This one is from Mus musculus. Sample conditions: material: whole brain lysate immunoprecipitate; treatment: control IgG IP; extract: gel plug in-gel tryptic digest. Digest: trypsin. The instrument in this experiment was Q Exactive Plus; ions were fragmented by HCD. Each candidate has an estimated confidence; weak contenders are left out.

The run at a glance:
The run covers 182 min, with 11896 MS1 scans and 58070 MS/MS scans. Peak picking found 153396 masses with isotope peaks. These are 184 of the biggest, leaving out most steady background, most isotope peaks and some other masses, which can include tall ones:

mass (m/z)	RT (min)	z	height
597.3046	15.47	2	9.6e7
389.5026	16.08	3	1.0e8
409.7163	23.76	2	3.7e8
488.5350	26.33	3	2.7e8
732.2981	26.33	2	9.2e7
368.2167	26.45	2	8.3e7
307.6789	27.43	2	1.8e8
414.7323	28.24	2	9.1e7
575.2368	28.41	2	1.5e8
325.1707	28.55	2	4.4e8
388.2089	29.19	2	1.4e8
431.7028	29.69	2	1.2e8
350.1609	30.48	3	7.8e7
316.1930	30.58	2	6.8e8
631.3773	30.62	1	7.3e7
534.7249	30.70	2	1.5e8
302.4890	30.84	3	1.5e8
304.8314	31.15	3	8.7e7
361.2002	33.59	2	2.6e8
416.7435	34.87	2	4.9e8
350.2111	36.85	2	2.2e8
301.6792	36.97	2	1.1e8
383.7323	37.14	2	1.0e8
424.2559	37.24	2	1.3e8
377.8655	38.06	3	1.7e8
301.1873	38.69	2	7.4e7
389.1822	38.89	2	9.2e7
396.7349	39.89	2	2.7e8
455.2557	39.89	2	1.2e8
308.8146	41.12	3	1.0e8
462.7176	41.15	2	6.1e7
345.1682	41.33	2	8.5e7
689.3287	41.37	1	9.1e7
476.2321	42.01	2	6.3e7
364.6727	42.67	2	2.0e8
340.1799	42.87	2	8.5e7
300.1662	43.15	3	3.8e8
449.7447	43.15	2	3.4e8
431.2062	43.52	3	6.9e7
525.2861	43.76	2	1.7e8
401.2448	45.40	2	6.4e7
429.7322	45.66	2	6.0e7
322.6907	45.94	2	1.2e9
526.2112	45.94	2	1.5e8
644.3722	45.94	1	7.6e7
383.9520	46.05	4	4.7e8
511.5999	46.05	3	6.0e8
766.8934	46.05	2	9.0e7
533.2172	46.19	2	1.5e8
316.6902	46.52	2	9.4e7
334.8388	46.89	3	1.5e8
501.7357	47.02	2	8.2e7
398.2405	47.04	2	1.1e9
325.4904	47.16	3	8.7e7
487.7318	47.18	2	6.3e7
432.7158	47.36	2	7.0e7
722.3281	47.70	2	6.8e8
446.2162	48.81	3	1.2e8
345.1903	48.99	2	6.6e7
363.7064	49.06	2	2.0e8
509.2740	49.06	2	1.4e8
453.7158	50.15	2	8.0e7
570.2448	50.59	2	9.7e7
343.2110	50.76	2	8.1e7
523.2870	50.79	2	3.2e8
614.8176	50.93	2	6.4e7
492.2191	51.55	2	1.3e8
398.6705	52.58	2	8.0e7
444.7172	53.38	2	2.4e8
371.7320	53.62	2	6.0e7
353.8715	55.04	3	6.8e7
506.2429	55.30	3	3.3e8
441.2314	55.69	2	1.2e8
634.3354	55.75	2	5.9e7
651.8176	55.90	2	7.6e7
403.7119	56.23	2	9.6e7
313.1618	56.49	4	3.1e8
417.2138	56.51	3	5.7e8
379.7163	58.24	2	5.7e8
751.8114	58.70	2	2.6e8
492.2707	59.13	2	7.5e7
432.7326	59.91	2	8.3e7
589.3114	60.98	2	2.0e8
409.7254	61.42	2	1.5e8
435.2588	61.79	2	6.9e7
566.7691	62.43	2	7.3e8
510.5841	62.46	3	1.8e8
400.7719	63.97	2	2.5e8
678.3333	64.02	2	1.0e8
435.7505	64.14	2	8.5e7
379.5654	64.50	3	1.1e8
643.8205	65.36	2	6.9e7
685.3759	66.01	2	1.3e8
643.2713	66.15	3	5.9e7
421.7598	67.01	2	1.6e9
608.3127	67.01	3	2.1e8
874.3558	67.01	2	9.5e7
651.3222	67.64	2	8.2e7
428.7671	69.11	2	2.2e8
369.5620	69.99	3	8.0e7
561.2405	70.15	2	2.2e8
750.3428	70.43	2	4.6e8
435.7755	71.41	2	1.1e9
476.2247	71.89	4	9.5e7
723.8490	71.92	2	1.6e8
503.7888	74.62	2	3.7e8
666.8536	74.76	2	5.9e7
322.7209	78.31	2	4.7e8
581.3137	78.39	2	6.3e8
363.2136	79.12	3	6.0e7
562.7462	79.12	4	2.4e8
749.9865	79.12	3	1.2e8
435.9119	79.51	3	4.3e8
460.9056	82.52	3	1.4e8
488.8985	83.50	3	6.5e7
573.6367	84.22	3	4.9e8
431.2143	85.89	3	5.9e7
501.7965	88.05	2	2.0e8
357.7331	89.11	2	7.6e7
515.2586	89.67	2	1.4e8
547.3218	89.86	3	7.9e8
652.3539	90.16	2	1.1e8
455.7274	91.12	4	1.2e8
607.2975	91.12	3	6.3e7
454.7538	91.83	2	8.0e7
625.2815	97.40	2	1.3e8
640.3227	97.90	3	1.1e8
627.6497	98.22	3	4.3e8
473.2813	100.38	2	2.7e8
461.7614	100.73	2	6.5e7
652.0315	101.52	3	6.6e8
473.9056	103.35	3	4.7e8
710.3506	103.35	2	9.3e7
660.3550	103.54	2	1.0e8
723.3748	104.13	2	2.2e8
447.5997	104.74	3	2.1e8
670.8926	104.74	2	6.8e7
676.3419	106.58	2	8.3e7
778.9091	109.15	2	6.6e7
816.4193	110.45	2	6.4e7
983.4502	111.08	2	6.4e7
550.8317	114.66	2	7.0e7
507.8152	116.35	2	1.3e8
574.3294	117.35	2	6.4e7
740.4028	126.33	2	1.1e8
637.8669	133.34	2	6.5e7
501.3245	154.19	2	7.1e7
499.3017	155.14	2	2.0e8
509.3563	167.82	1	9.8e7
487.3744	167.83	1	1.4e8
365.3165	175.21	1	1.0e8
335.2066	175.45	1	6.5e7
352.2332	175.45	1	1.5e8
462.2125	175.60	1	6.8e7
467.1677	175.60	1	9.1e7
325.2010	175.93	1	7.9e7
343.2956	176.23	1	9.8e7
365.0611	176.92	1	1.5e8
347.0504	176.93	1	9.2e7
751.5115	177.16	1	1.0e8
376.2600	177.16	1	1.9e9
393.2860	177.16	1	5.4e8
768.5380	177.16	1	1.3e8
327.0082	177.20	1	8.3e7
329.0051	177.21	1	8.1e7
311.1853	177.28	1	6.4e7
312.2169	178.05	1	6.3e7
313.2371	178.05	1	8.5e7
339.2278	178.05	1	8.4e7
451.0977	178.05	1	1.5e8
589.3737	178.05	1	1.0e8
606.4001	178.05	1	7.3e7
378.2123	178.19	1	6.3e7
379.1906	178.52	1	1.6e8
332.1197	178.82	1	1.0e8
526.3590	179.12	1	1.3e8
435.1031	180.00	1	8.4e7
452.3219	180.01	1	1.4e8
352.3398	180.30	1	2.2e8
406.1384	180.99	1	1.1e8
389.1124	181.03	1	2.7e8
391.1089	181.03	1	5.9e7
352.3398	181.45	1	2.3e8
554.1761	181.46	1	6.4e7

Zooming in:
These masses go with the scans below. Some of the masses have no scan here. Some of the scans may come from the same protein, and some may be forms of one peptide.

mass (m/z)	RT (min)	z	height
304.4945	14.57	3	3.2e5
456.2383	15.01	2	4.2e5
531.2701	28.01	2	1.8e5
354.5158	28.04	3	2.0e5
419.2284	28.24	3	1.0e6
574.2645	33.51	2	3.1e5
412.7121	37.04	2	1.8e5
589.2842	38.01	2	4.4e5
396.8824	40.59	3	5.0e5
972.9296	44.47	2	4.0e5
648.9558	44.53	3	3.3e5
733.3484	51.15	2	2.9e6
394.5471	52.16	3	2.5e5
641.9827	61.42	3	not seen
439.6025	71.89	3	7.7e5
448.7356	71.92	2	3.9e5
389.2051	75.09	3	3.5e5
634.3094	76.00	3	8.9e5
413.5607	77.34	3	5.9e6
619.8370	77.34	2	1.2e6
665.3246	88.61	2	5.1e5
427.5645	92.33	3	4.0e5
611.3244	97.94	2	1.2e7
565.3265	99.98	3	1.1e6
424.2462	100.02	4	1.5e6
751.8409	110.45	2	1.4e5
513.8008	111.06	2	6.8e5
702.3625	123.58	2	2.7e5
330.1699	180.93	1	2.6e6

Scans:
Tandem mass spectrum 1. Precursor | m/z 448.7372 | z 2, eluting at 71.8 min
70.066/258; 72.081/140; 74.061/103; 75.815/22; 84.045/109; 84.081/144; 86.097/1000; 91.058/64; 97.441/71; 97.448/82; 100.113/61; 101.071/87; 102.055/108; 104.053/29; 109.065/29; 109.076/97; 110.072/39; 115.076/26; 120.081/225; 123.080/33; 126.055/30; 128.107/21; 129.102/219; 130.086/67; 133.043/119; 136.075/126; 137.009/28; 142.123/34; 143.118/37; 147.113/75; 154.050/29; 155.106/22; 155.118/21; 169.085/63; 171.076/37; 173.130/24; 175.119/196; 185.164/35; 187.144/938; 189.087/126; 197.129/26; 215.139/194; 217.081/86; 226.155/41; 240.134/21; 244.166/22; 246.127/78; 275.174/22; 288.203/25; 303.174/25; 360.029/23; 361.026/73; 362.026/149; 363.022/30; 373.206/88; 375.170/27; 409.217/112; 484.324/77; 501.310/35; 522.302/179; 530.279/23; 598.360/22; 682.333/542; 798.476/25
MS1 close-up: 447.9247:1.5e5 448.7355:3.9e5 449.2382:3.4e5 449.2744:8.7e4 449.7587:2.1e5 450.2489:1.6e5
Assignments: 74.061 -> a1; 86.097 -> Imm-L/I; 133.043 -> Imm-C(cam); 136.075 -> Imm-Y; 175.119 -> y1; 187.144 -> a2; 197.129 -> b2-H2O; 215.139 -> b2; 375.170 -> b3; 409.217 -> y3; 522.302 -> y4; 682.333 -> y5
Best candidate: TIC[Carbamidomethyl]LAYR - 45%; TIC[Carbamidomethyl]IAYR - 45%
Protein: Plasma membrane calcium-transporting ATPase 4 (Atp2b4, Q6Q477) (or a close relative)

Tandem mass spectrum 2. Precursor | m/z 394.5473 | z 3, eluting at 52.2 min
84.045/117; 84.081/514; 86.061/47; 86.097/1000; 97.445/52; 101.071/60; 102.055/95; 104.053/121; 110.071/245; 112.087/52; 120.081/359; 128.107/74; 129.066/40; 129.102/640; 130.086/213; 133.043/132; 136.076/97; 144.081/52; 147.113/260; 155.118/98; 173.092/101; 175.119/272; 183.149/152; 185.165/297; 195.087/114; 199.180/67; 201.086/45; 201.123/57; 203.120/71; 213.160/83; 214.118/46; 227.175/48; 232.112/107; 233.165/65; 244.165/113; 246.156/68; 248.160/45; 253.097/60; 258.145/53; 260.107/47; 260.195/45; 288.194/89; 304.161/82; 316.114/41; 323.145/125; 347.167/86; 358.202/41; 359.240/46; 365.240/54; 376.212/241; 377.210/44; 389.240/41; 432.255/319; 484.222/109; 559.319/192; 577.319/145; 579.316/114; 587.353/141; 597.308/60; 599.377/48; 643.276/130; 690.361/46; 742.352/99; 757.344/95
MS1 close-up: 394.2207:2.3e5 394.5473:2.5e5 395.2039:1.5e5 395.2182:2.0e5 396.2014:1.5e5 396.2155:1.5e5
Assignments: 84.045 -> Imm-E-H2O; 86.097 -> Imm-L/I; 102.055 -> Imm-E; 110.071 -> Imm-H; 112.087 -> Imm-R-NH3; 175.119 -> y1; 214.118 -> b3; 304.161 -> y2; 643.276 -> y5; 742.352 -> y6
Best candidate: GGVILVSHDER - 99%
Protein: ATP-binding cassette sub-family F member 3 (Abcf3, Q8K268)

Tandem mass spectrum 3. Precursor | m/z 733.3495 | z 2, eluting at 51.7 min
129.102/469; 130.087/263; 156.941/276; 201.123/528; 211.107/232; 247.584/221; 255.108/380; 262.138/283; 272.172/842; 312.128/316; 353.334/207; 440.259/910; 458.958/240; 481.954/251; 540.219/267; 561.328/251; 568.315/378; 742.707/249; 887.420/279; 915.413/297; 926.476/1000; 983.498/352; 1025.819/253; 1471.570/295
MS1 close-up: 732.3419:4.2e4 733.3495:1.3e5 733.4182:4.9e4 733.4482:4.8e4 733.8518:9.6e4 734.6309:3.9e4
Assignments: 255.108 -> b4; 272.172 -> y2; 312.128 -> b5; 440.259 -> y4; 540.219 -> b9; 568.315 -> y5; 926.476 -> y9; 983.498 -> y10
Best candidate: [Delta:H(2)C(2)]-GGGGGGGGGPGGFQPAPR - 40%
Protein: Transcriptional regulator protein Pur-beta (Purb, O35295), if the peptide is right

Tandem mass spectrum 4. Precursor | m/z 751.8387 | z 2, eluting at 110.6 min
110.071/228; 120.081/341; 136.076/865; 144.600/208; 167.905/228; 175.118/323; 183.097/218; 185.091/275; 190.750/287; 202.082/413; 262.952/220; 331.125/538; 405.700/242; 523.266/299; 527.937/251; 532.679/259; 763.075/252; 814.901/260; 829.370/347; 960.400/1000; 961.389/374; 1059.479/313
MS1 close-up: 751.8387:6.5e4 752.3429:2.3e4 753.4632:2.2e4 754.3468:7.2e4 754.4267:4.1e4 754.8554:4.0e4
Assignments: 120.081 -> Imm-F; 136.076 -> Imm-Y; 175.118 -> y1; 202.082 -> b2; 331.125 -> b3; 829.370 -> y6; 960.400 -> y7; 1059.479 -> y8
Best candidate: SNELVMSC[Carbamidomethyl]PYFR - 99%
Protein: Signal-induced proliferation-associated 1-like protein 1 (Sipa1l1, Q8C0T5)

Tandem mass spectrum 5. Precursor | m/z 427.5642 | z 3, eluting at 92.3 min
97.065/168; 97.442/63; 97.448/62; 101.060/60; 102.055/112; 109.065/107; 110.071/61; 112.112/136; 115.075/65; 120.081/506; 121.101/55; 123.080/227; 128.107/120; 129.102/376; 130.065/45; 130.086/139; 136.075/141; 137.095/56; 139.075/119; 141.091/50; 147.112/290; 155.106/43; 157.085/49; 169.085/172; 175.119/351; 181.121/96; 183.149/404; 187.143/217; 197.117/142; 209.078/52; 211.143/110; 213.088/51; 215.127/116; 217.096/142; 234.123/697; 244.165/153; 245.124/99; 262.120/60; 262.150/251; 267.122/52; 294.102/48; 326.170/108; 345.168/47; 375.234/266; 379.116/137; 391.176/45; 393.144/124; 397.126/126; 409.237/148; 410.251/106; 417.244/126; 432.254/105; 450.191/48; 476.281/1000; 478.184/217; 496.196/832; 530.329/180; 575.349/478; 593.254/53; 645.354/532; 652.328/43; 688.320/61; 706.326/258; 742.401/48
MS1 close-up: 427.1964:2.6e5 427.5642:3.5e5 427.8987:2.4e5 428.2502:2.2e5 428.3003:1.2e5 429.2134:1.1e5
Assignments: 110.071 -> Imm-H; 175.119 -> y1; 245.124 -> y2-NH3; 262.150 -> y2; 375.234 -> y3; 379.116 -> b3-H2O; 397.126 -> b3; 476.281 -> y4; 478.184 -> b4-H2O; 496.196 -> b4; 575.349 -> y5; 593.254 -> b5; 688.320 -> b6-H2O; 706.326 -> b6
Best candidate: [Acetyl]-C[Carbamidomethyl]HGVPLVTISR - 80%
Protein: Dihydropyrimidinase-related protein 5 (Dpysl5, Q9EQF6) (or a close relative), if the peptide is right

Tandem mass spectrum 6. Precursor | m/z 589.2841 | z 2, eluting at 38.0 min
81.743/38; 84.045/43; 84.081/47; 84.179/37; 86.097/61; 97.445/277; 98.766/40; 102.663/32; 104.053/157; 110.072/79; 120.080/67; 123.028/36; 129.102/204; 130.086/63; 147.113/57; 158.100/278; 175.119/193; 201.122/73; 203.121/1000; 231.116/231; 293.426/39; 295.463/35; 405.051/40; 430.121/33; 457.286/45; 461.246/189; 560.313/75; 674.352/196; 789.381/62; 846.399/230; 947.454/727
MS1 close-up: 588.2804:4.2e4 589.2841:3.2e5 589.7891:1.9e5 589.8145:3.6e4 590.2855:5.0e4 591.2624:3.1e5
Assignments: 104.053 -> Imm-M; 175.119 -> y1; 201.122 -> int VT; 203.121 -> a2; 231.116 -> b2; 461.246 -> y4; 560.313 -> y5; 674.352 -> y6; 789.381 -> y7; 846.399 -> y8; 947.454 -> y9
Best candidate: MVTGDNVNTAR - 99%
Protein: Plasma membrane calcium-transporting ATPase 4 (Atp2b4, Q6Q477)

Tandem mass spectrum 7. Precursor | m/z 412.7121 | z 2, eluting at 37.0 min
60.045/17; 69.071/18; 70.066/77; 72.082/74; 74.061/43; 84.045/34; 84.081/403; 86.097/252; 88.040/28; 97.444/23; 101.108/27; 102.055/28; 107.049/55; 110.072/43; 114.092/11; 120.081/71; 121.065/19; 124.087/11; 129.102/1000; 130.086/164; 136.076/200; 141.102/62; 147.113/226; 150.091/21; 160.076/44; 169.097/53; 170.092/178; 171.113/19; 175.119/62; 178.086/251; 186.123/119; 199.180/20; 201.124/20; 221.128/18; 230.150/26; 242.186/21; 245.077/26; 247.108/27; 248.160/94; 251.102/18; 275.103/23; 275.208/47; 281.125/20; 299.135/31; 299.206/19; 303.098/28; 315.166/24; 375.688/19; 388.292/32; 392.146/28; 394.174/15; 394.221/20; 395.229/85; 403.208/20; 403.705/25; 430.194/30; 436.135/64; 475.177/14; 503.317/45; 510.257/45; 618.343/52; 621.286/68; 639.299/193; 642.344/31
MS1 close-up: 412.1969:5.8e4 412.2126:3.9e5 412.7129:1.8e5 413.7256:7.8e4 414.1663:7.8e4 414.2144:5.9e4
Assignments: 74.061 -> Imm-T; 84.045 -> Imm-E-H2O; 84.081 -> Imm-K-NH3; 88.040 -> Imm-D; 101.108 -> Imm-K; 102.055 -> Imm-E; 120.081 -> Imm-F; 129.102 -> y1-H2O; 130.086 -> y1-NH3; 147.113 -> y1; 169.097 -> b2-NH3; 186.123 -> b2; 230.150 -> y2-H2O; 248.160 -> y2; 315.166 -> b3; 375.688 -> y6-NH3^2; 392.146 -> int EDF; 395.229 -> y3; 403.705 -> precursor-H2O^2; 430.194 -> b4; 510.257 -> y4; 621.286 -> y5-H2O; 639.299 -> y5
Best candidate: GKEDFTK - 99%
Protein: Dihydropyrimidinase-related protein 5 (Dpysl5, Q9EQF6)

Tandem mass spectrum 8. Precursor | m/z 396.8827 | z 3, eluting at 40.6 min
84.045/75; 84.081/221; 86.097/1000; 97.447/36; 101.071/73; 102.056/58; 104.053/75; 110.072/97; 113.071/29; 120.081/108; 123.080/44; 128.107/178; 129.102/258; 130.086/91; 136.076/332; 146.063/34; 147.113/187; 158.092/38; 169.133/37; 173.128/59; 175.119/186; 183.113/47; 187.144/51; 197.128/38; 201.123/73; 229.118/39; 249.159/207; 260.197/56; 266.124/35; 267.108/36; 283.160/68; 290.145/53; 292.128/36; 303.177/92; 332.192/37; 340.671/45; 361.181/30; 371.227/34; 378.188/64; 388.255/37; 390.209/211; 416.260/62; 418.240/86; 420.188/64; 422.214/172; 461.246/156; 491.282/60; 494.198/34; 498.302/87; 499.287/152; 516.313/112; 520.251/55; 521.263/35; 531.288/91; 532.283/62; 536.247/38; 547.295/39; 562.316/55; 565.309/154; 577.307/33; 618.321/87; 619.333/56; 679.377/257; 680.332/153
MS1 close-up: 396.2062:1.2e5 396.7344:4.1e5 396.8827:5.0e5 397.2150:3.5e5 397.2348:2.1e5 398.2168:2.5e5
Assignments: 84.081 -> Imm-K-NH3; 86.097 -> Imm-L/I; 158.092 -> y1-NH3; 175.119 -> y1; 303.177 -> y3; 390.209 -> y4; 461.246 -> y5; 532.283 -> y6
Best candidate: GKDVLGSAASGAR - 90%
Protein: Calcium-dependent secretion activator 1 (Cadps, Q80TJ1)

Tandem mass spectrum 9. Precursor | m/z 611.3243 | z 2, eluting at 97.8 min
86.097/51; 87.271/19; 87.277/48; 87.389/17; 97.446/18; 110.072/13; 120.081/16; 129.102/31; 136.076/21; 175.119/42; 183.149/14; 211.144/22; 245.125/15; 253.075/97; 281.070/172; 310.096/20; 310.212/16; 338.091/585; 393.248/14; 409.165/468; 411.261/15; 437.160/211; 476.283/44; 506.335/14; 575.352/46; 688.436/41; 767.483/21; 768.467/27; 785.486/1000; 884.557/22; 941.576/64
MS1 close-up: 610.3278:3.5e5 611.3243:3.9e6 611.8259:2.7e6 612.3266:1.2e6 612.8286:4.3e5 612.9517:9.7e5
Assignments: 86.097 -> Imm-L/I; 110.072 -> Imm-H; 175.119 -> y1; 183.149 -> int PL-CO; 211.144 -> int PL; 245.125 -> y2-NH3; 253.075 -> a2; 281.070 -> b2; 310.096 -> a3; 310.212 -> int VPL; 338.091 -> b3; 393.248 -> y7^2; 409.165 -> a4; 411.261 -> int PLVT; 437.160 -> b4; 476.283 -> y4; 575.352 -> y5; 688.436 -> y6; 767.483 -> y7-H2O; 768.467 -> y7-NH3; 785.486 -> y7; 884.557 -> y8; 941.576 -> y9
Best candidate: C[Pyro-carbamidomethyl]HGVPLVTISR - 75%
Protein: Dihydropyrimidinase-related protein 5 (Dpysl5, Q9EQF6) (or a close relative), if the peptide is right

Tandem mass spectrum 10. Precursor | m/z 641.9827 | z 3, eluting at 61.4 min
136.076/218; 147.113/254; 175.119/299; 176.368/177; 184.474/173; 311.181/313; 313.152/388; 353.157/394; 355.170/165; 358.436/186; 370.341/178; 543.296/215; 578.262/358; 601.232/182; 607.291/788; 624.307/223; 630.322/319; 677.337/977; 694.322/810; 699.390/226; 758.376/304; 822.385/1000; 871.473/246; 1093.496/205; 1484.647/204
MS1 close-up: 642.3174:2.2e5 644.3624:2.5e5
Assignments: 175.119 -> y1; 313.152 -> int SPQ; 353.157 -> b4; 607.291 -> y5; 624.307 -> y11^2; 630.322 -> y6-CH4SO; 677.337 -> b7; 694.322 -> y6; 758.376 -> y7-CH4SO; 822.385 -> y7
Best candidate: GAHSPQVPSQLQSPM[Oxidation]TSR - 90%
Protein: Signal-induced proliferation-associated 1-like protein 1 (Sipa1l1, Q8C0T5)

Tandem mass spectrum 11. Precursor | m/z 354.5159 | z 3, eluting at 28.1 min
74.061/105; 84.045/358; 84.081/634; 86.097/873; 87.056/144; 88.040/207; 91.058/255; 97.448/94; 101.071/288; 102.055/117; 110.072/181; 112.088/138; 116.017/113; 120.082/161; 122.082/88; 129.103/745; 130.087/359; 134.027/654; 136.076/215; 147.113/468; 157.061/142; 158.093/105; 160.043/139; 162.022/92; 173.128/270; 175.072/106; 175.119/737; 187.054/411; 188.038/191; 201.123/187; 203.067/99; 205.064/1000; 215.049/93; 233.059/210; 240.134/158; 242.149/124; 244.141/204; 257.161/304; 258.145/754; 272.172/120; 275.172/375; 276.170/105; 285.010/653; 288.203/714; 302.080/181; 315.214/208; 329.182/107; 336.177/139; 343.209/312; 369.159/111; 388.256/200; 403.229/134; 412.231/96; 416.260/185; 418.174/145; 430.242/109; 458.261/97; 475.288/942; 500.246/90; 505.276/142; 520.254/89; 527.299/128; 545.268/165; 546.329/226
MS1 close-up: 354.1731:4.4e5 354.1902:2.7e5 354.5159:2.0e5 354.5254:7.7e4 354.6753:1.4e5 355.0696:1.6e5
Assignments: 86.097 -> Imm-L/I; 87.056 -> Imm-N; 88.040 -> Imm-D; 112.088 -> Imm-R-NH3; 158.093 -> y1-NH3; 175.119 -> y1; 244.141 -> b2; 288.203 -> y2; 315.214 -> a3; 343.209 -> b3; 403.229 -> y3; 412.231 -> b4-H2O; 430.242 -> b4; 500.246 -> y4-NH3; 545.268 -> b5
Best candidate: RSVSDNDIR - 99%
Protein: Transitional endoplasmic reticulum ATPase (Vcp, Q01853)

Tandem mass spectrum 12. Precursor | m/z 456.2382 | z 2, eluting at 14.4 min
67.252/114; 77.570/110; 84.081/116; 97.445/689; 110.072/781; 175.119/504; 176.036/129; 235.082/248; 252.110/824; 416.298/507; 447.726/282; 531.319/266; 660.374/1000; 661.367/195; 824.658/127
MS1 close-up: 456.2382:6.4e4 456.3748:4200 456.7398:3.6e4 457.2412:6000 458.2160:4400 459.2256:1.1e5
Assignments: 84.081 -> Imm-K-NH3; 110.072 -> Imm-H; 175.119 -> y1; 235.082 -> b2-NH3; 252.110 -> b2; 416.298 -> y3; 447.726 -> precursor-NH3^2; 531.319 -> y4; 660.374 -> y5
Best candidate: NHEDKIR - 95%
Protein: EH domain-containing protein 1 (Ehd1, Q9WVK4)

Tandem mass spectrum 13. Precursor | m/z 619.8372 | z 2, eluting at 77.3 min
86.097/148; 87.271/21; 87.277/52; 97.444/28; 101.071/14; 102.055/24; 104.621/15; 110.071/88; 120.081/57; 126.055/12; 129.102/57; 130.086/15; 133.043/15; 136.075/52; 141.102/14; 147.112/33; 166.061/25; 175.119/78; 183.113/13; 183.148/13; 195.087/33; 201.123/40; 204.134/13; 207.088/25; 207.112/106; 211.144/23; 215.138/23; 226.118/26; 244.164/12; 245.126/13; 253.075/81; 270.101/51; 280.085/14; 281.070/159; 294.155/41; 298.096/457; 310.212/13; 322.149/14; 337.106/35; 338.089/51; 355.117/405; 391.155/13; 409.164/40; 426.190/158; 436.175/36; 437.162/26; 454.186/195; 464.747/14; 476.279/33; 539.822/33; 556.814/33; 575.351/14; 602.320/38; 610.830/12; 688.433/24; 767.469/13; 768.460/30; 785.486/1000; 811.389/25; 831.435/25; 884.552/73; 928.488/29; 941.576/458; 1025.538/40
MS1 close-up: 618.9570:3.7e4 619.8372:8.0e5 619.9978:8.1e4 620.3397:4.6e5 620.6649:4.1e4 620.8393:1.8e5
Assignments: 86.097 -> Imm-L/I; 110.071 -> Imm-H; 133.043 -> a1; 175.119 -> y1; 183.113 -> int VT-H2O; 183.148 -> int PL-CO; 195.087 -> int HG; 201.123 -> int VT; 211.144 -> int PL; 215.138 -> int TI; 245.126 -> y2-NH3; 270.101 -> a2; 280.085 -> b2-H2O; 294.155 -> int HGV; 298.096 -> b2; 310.212 -> int VPL; 337.106 -> b3-H2O; 355.117 -> b3; 426.190 -> a4; 436.175 -> b4-H2O; 454.186 -> b4; 476.279 -> y4; 539.822 -> y10^2; 575.351 -> y5; 610.830 -> precursor-H2O^2; 688.433 -> y6; 767.469 -> y7-H2O; 768.460 -> y7-NH3; 785.486 -> y7; 884.552 -> y8; 941.576 -> y9
Best candidate: C[Carbamidomethyl]HGVPLVTISR - 99%
Protein: Dihydropyrimidinase-related protein 5 (Dpysl5, Q9EQF6) (or a close relative)

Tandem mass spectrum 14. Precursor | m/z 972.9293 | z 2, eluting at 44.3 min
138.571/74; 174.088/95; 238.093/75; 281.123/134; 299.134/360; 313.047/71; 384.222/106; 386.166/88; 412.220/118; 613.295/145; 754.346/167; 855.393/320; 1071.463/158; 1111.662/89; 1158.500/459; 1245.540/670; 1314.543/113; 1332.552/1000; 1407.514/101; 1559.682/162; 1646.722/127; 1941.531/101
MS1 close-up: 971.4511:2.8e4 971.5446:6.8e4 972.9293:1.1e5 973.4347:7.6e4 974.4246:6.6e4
Assignments: 174.088 -> a2; 281.123 -> b3-H2O; 299.134 -> b3; 386.166 -> b4; 412.220 -> int PSNL; 613.295 -> b6; 754.346 -> y8; 855.393 -> y9; 1071.463 -> y11; 1158.500 -> y12; 1245.540 -> y13; 1314.543 -> y14-H2O; 1332.552 -> y14; 1559.682 -> y16; 1646.722 -> y17
Best candidate: NSPSNLSSSSETGSGGGTYR - 90%
Protein: Signal-induced proliferation-associated 1-like protein 1 (Sipa1l1, Q8C0T5)

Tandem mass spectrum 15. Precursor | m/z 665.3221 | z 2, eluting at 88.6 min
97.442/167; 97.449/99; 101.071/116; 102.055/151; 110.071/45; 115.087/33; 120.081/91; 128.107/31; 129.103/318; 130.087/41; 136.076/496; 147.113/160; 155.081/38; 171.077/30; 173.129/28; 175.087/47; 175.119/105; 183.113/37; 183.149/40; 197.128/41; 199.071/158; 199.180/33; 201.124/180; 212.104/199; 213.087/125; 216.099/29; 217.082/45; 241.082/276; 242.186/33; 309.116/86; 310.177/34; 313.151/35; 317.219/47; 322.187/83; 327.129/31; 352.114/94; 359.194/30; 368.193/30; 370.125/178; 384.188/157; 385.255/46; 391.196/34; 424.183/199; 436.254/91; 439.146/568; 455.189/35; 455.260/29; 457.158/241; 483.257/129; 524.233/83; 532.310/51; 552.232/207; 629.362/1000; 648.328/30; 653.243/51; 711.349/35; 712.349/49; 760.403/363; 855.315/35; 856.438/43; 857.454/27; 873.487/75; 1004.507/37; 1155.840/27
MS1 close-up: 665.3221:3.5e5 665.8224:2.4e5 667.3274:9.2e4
Assignments: 101.071 -> Imm-Q; 102.055 -> Imm-E; 129.103 -> y1-H2O; 130.087 -> y1-NH3; 147.113 -> y1; 173.129 -> int SL-CO; 183.113 -> int SL-H2O; 199.071 -> int ES-H2O; 201.124 -> int SL; 213.087 -> a2; 216.099 -> int SQ; 217.082 -> int ES; 241.082 -> b2; 313.151 -> int PSQ; 317.219 -> y3; 352.114 -> b3-H2O; 370.125 -> b3; 384.188 -> int PSQA; 439.146 -> b4-H2O; 457.158 -> b4; 483.257 -> int PSQAV; 532.310 -> y5; 552.232 -> b5-H2O; 629.362 -> y6; 760.403 -> y7; 873.487 -> y8
Best candidate: [Gln->pyro-Glu]-QEESLMPSQAVK - 99%
Protein: EH domain-containing protein 1 (Ehd1, Q9WVK4)

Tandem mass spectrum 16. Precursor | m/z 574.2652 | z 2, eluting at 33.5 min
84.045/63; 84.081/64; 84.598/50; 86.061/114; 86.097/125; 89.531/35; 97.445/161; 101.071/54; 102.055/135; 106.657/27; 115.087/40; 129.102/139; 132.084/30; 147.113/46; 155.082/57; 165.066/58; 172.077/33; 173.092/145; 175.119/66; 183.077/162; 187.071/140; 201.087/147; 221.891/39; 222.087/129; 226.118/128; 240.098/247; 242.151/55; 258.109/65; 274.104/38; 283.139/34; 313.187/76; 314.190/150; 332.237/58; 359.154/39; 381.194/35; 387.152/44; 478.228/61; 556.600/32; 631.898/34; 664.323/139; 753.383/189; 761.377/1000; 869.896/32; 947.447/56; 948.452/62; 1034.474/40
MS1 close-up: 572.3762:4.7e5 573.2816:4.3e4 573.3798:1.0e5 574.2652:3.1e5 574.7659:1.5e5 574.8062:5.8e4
Assignments: 84.045 -> Imm-E-H2O; 86.061 -> a1; 102.055 -> Imm-E; 173.092 -> a2; 175.119 -> y1; 183.077 -> b2-H2O; 187.071 -> int GE; 201.087 -> b2; 240.098 -> b3-H2O; 258.109 -> b3; 274.104 -> int SGE; 359.154 -> a4; 381.194 -> y7^2; 387.152 -> b4; 478.228 -> y4; 664.323 -> y6; 761.377 -> y7; 947.447 -> y9; 948.452 -> y9 M+1; 1034.474 -> y10
Best candidate: [Acetyl]-ASGEPSVESSR - 85%
Protein: Dihydropyrimidinase-related protein 2 (Dpysl2, A0AAQ4VMY7)

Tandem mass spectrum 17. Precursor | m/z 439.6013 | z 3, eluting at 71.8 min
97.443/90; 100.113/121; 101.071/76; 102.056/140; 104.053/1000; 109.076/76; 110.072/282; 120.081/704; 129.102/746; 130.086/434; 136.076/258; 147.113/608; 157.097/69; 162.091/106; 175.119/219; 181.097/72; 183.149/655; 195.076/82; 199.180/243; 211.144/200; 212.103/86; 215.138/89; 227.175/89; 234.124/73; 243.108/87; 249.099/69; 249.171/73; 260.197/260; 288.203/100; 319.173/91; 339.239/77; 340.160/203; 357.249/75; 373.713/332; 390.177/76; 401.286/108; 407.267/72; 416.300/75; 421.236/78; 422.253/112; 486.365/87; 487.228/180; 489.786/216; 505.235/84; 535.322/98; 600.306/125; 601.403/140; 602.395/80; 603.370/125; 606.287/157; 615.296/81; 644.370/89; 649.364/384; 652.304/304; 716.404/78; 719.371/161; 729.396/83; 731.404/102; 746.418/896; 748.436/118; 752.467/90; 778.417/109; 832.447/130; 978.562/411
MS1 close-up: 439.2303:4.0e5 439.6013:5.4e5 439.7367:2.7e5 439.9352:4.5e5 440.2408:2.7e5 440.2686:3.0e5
Assignments: 102.056 -> Imm-E; 110.072 -> Imm-H; 129.102 -> y1-H2O; 130.086 -> y1-NH3; 147.113 -> y1; 260.197 -> y2; 339.239 -> b3; 486.365 -> y4; 489.786 -> y8^2; 752.467 -> y6; 978.562 -> y8
Best candidate: KPIPEEHLILK - 99%
Protein: Protein transport protein Sec31A (Sec31a, Q3UPL0)

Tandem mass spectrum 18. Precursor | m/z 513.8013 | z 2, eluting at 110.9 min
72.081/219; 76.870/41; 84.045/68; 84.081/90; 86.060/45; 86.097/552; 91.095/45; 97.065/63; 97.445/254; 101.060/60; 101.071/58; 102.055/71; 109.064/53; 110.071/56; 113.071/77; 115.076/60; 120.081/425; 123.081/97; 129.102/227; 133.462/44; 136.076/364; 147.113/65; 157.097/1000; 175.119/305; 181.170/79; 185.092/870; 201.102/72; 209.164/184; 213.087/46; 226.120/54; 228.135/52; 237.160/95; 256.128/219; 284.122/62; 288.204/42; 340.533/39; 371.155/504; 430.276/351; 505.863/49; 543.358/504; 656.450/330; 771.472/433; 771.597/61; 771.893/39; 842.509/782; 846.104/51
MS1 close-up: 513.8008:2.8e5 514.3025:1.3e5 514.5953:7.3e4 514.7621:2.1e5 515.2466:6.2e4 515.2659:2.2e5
Assignments: 157.097 -> a2; 175.119 -> y1; 185.092 -> b2; 228.135 -> a3; 256.128 -> b3; 771.472 -> y7; 842.509 -> y8
Best candidate: SPAARRAAAR - 75%
Protein: Pro-neuregulin-2, membrane-bound isoform (Nrg2, D3YZR2), if the peptide is right

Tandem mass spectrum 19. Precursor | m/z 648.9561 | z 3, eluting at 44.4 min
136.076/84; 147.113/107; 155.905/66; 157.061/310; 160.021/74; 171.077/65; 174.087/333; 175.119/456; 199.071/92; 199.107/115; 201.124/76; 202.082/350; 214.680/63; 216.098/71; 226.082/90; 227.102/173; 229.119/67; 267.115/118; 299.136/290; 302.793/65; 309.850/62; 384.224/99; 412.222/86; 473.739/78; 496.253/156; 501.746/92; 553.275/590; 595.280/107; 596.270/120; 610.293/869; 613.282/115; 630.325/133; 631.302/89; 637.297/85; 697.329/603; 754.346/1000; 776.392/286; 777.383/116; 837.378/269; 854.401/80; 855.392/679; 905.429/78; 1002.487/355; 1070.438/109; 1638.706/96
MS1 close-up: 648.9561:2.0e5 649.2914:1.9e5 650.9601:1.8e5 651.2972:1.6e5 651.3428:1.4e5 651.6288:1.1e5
The same neutral mass as scan 14, in a different charge state and at about the same time. Shared peaks include that scan's b3, b6, y8 and y9.
Assignments: 136.076 -> Imm-Y; 174.087 -> a2; 175.119 -> y1; 201.124 -> int LS; 202.082 -> b2; 216.098 -> int GGT; 299.136 -> b3; 412.222 -> int PSNL; 496.253 -> y4; 553.275 -> y5; 595.280 -> b6-H2O; 596.270 -> b6-NH3; 610.293 -> y6; 613.282 -> b6; 697.329 -> y7; 754.346 -> y8; 837.378 -> y9-H2O; 855.392 -> y9
Best candidate: NSPSNLSSSSETGSGGGTYR - 99%
Protein: Signal-induced proliferation-associated 1-like protein 1 (Sipa1l1, Q8C0T5)

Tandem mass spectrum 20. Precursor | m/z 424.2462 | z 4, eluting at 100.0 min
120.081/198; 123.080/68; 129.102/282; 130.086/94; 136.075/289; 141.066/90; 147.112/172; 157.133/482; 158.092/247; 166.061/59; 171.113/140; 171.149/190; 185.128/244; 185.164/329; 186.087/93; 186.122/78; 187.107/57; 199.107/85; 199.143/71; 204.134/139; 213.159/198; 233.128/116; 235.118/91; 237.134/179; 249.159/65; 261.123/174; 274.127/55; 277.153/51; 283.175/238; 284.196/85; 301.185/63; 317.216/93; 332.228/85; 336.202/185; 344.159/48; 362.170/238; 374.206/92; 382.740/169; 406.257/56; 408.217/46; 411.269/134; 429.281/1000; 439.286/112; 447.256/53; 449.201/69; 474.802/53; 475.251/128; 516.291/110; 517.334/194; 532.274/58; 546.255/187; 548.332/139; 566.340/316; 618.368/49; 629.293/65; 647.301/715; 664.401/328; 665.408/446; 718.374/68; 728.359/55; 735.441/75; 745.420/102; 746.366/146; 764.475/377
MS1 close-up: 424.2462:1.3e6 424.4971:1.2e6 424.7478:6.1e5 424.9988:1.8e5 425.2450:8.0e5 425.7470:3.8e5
Assignments: 129.102 -> y1-H2O; 130.086 -> y1-NH3; 136.075 -> Imm-Y; 147.112 -> y1; 157.133 -> int AI-CO; 171.113 -> a2; 171.149 -> int VV-CO; 185.128 -> int AI; 185.164 -> int IV-CO; 186.122 -> int GK; 199.107 -> b2; 199.143 -> int VV; 213.159 -> int IV; 233.128 -> int PY-CO; 235.118 -> int HP; 237.134 -> int VH; 249.159 -> int YL-CO; 261.123 -> int PY; 277.153 -> int YL; 283.175 -> int PGK; 284.196 -> int VAI; 332.228 -> y3; 336.202 -> int VVH; 344.159 -> b3-H2O; 362.170 -> b3; 374.206 -> int PYL; 382.740 -> y7^2; 411.269 -> y4-H2O; 429.281 -> y4; 439.286 -> y8^2; 447.256 -> a4; 449.201 -> int YLGD; 474.802 -> y9^2; 475.251 -> b4; 532.274 -> b5; 546.255 -> int PYLGD; 566.340 -> y5; 629.293 -> b6-H2O; 647.301 -> b6; 665.408 -> y6; 718.374 -> a7; 728.359 -> b7-H2O; 746.366 -> b7; 764.475 -> y7
Best candidate: TPYLGDVAIVVHPGKK - 98%
Protein: Dihydropyrimidinase-related protein 5 (Dpysl5, Q9EQF6)

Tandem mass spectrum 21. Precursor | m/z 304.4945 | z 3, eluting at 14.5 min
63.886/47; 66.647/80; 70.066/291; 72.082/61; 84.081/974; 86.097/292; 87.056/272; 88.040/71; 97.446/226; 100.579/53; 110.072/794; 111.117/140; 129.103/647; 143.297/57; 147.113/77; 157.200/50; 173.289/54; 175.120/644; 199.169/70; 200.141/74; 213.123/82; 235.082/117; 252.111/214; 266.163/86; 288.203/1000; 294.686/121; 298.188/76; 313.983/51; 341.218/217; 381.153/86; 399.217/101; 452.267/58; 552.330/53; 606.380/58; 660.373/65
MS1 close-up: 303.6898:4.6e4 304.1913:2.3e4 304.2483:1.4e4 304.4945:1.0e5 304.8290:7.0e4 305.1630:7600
Same neutral mass as scan 12, in a different charge state and at about the same time. The peaks in common include scan 12's b2, y1 and y5.
Assignments: 84.081 -> Imm-K-NH3; 86.097 -> Imm-L/I; 87.056 -> a1; 88.040 -> Imm-D; 110.072 -> Imm-H; 175.120 -> y1; 200.141 -> y3-NH3^2; 235.082 -> b2-NH3; 252.111 -> b2; 266.163 -> y4^2; 288.203 -> y2; 381.153 -> b3; 399.217 -> y6^2; 660.373 -> y5
Best candidate: NHEDKIR - 98%
Protein: EH domain-containing protein 1 (Ehd1, Q9WVK4)

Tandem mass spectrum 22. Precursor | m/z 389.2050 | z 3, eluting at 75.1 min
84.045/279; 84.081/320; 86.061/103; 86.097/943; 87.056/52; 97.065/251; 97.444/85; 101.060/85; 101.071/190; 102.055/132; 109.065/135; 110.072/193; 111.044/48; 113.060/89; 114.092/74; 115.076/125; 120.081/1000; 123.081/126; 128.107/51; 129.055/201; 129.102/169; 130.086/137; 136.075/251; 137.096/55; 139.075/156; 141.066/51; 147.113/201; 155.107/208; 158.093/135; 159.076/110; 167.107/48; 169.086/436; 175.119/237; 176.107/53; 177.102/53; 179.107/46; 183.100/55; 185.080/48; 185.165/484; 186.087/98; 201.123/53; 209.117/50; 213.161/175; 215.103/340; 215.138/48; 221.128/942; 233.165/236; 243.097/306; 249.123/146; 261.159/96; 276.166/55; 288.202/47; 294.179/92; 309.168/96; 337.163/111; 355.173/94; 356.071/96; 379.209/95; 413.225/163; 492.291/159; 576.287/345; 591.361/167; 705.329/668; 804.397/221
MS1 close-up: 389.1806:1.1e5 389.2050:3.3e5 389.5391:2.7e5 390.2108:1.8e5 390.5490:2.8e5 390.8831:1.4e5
Assignments: 84.045 -> Imm-E-H2O; 86.097 -> Imm-L/I; 102.055 -> Imm-E; 110.072 -> Imm-H; 120.081 -> Imm-F; 136.075 -> Imm-Y; 158.093 -> y1-NH3; 175.119 -> y1; 185.165 -> int LV-CO; 213.161 -> int LV; 221.128 -> a2; 233.165 -> int FL-CO; 249.123 -> b2; 261.159 -> int FL; 276.166 -> y2; 413.225 -> y3; 576.287 -> y4; 705.329 -> y5; 804.397 -> y6
Best candidate: TFLVEYHTR - 99%
Protein: Sorting nexin-32 (Snx32, Q80ZJ7)

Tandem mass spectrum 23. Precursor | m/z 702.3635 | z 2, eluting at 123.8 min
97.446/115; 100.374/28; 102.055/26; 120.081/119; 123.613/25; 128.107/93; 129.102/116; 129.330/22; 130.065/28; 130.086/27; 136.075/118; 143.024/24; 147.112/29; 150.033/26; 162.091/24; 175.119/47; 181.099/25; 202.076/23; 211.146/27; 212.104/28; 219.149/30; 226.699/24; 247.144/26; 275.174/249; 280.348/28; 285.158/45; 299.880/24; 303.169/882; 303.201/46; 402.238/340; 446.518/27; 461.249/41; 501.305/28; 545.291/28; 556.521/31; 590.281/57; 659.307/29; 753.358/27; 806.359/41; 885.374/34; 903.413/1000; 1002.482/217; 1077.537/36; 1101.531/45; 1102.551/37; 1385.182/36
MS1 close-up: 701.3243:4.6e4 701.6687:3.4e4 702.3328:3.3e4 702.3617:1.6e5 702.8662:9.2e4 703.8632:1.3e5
Assignments: 102.055 -> Imm-E; 120.081 -> Imm-F; 128.107 -> a1; 175.119 -> y1; 219.149 -> int FV-CO; 247.144 -> int FV; 275.174 -> a2; 285.158 -> b2-H2O; 303.169 -> b2; 402.238 -> b3; 461.249 -> y4; 501.305 -> b4; 590.281 -> y5; 806.359 -> y7; 903.413 -> y8; 1002.482 -> y9
Best candidate: [Acetyl]-LFVVPTDESQAR - 80%
Protein: 5'-3' exonuclease PLD3 (Pld3, O35405), if the peptide is right

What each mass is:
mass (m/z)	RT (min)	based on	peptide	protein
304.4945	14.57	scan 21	NHEDKIR	Ehd1
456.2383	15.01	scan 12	NHEDKIR	Ehd1
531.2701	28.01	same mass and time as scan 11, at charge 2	RSVSDNDIR	Vcp
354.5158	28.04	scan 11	RSVSDNDIR	Vcp
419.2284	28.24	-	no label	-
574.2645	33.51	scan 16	[Acetyl]-ASGEPSVESSR	Dpysl2
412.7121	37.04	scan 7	GKEDFTK	Dpysl5
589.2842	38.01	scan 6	MVTGDNVNTAR	Atp2b4
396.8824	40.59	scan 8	GKDVLGSAASGAR	Cadps
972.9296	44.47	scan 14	NSPSNLSSSSETGSGGGTYR	Sipa1l1
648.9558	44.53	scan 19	NSPSNLSSSSETGSGGGTYR	Sipa1l1
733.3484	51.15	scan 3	[Delta:H(2)C(2)]-GGGGGGGGGPGGFQPAPR (only a guess)	Purb, if the peptide is right
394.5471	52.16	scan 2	GGVILVSHDER	Abcf3
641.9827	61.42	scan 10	GAHSPQVPSQLQSPM[Oxidation]TSR	Sipa1l1
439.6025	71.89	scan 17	KPIPEEHLILK	Sec31a
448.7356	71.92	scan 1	TIC[Carbamidomethyl]LAYR (I or L uncertain)	Atp2b4 (or a close relative)
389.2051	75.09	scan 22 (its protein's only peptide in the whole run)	TFLVEYHTR	Snx32 (rests on one peptide)
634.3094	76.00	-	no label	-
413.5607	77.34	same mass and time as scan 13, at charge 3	C[Carbamidomethyl]HGVPLVTISR	Dpysl5 (or a close relative)
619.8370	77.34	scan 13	C[Carbamidomethyl]HGVPLVTISR	Dpysl5 (or a close relative)
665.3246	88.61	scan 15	[Gln->pyro-Glu]-QEESLMPSQAVK	Ehd1
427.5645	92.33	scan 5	[Acetyl]-C[Carbamidomethyl]HGVPLVTISR (uncertain)	Dpysl5 (or a close relative), if the peptide is right
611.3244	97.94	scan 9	C[Pyro-carbamidomethyl]HGVPLVTISR (uncertain)	Dpysl5 (or a close relative), if the peptide is right
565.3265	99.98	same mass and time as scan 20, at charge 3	TPYLGDVAIVVHPGKK	Dpysl5
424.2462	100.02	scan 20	TPYLGDVAIVVHPGKK	Dpysl5
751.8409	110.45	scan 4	SNELVMSC[Carbamidomethyl]PYFR	Sipa1l1
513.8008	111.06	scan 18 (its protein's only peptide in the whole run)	SPAARRAAAR (uncertain)	Nrg2, if the peptide is right (rests on one peptide)
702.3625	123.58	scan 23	[Acetyl]-LFVVPTDESQAR (uncertain)	Pld3, if the peptide is right
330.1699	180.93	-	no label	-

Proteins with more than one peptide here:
- Scans 1 and 6: 2 peptides of Plasma membrane calcium-transporting ATPase 4 (Atp2b4, Q6Q477). These scans cover residues 638-644 and 695-705 of its 1205 residues. 1 of the peptides could also come from a close relative.
- Scans 4, 10, 14 and 19: 3 peptides of Signal-induced proliferation-associated 1-like protein 1 (Sipa1l1, Q8C0T5). These scans cover residues 407-418, 1075-1092 and 1148-1167 of its 1782 residues.
- Scans 7, 13 and 20: 3 peptides of Dihydropyrimidinase-related protein 5 (Dpysl5, Q9EQF6). These scans cover residues 337-343, 432-442 and 490-505 of its 564 residues. 1 of the peptides could also come from a close relative. Scans 5 and 9 may belong here too.
- Scans 12, 15 and 21: 2 peptides of EH domain-containing protein 1 (Ehd1, Q9WVK4). These scans cover residues 209-215 and 399-410 of its 534 residues.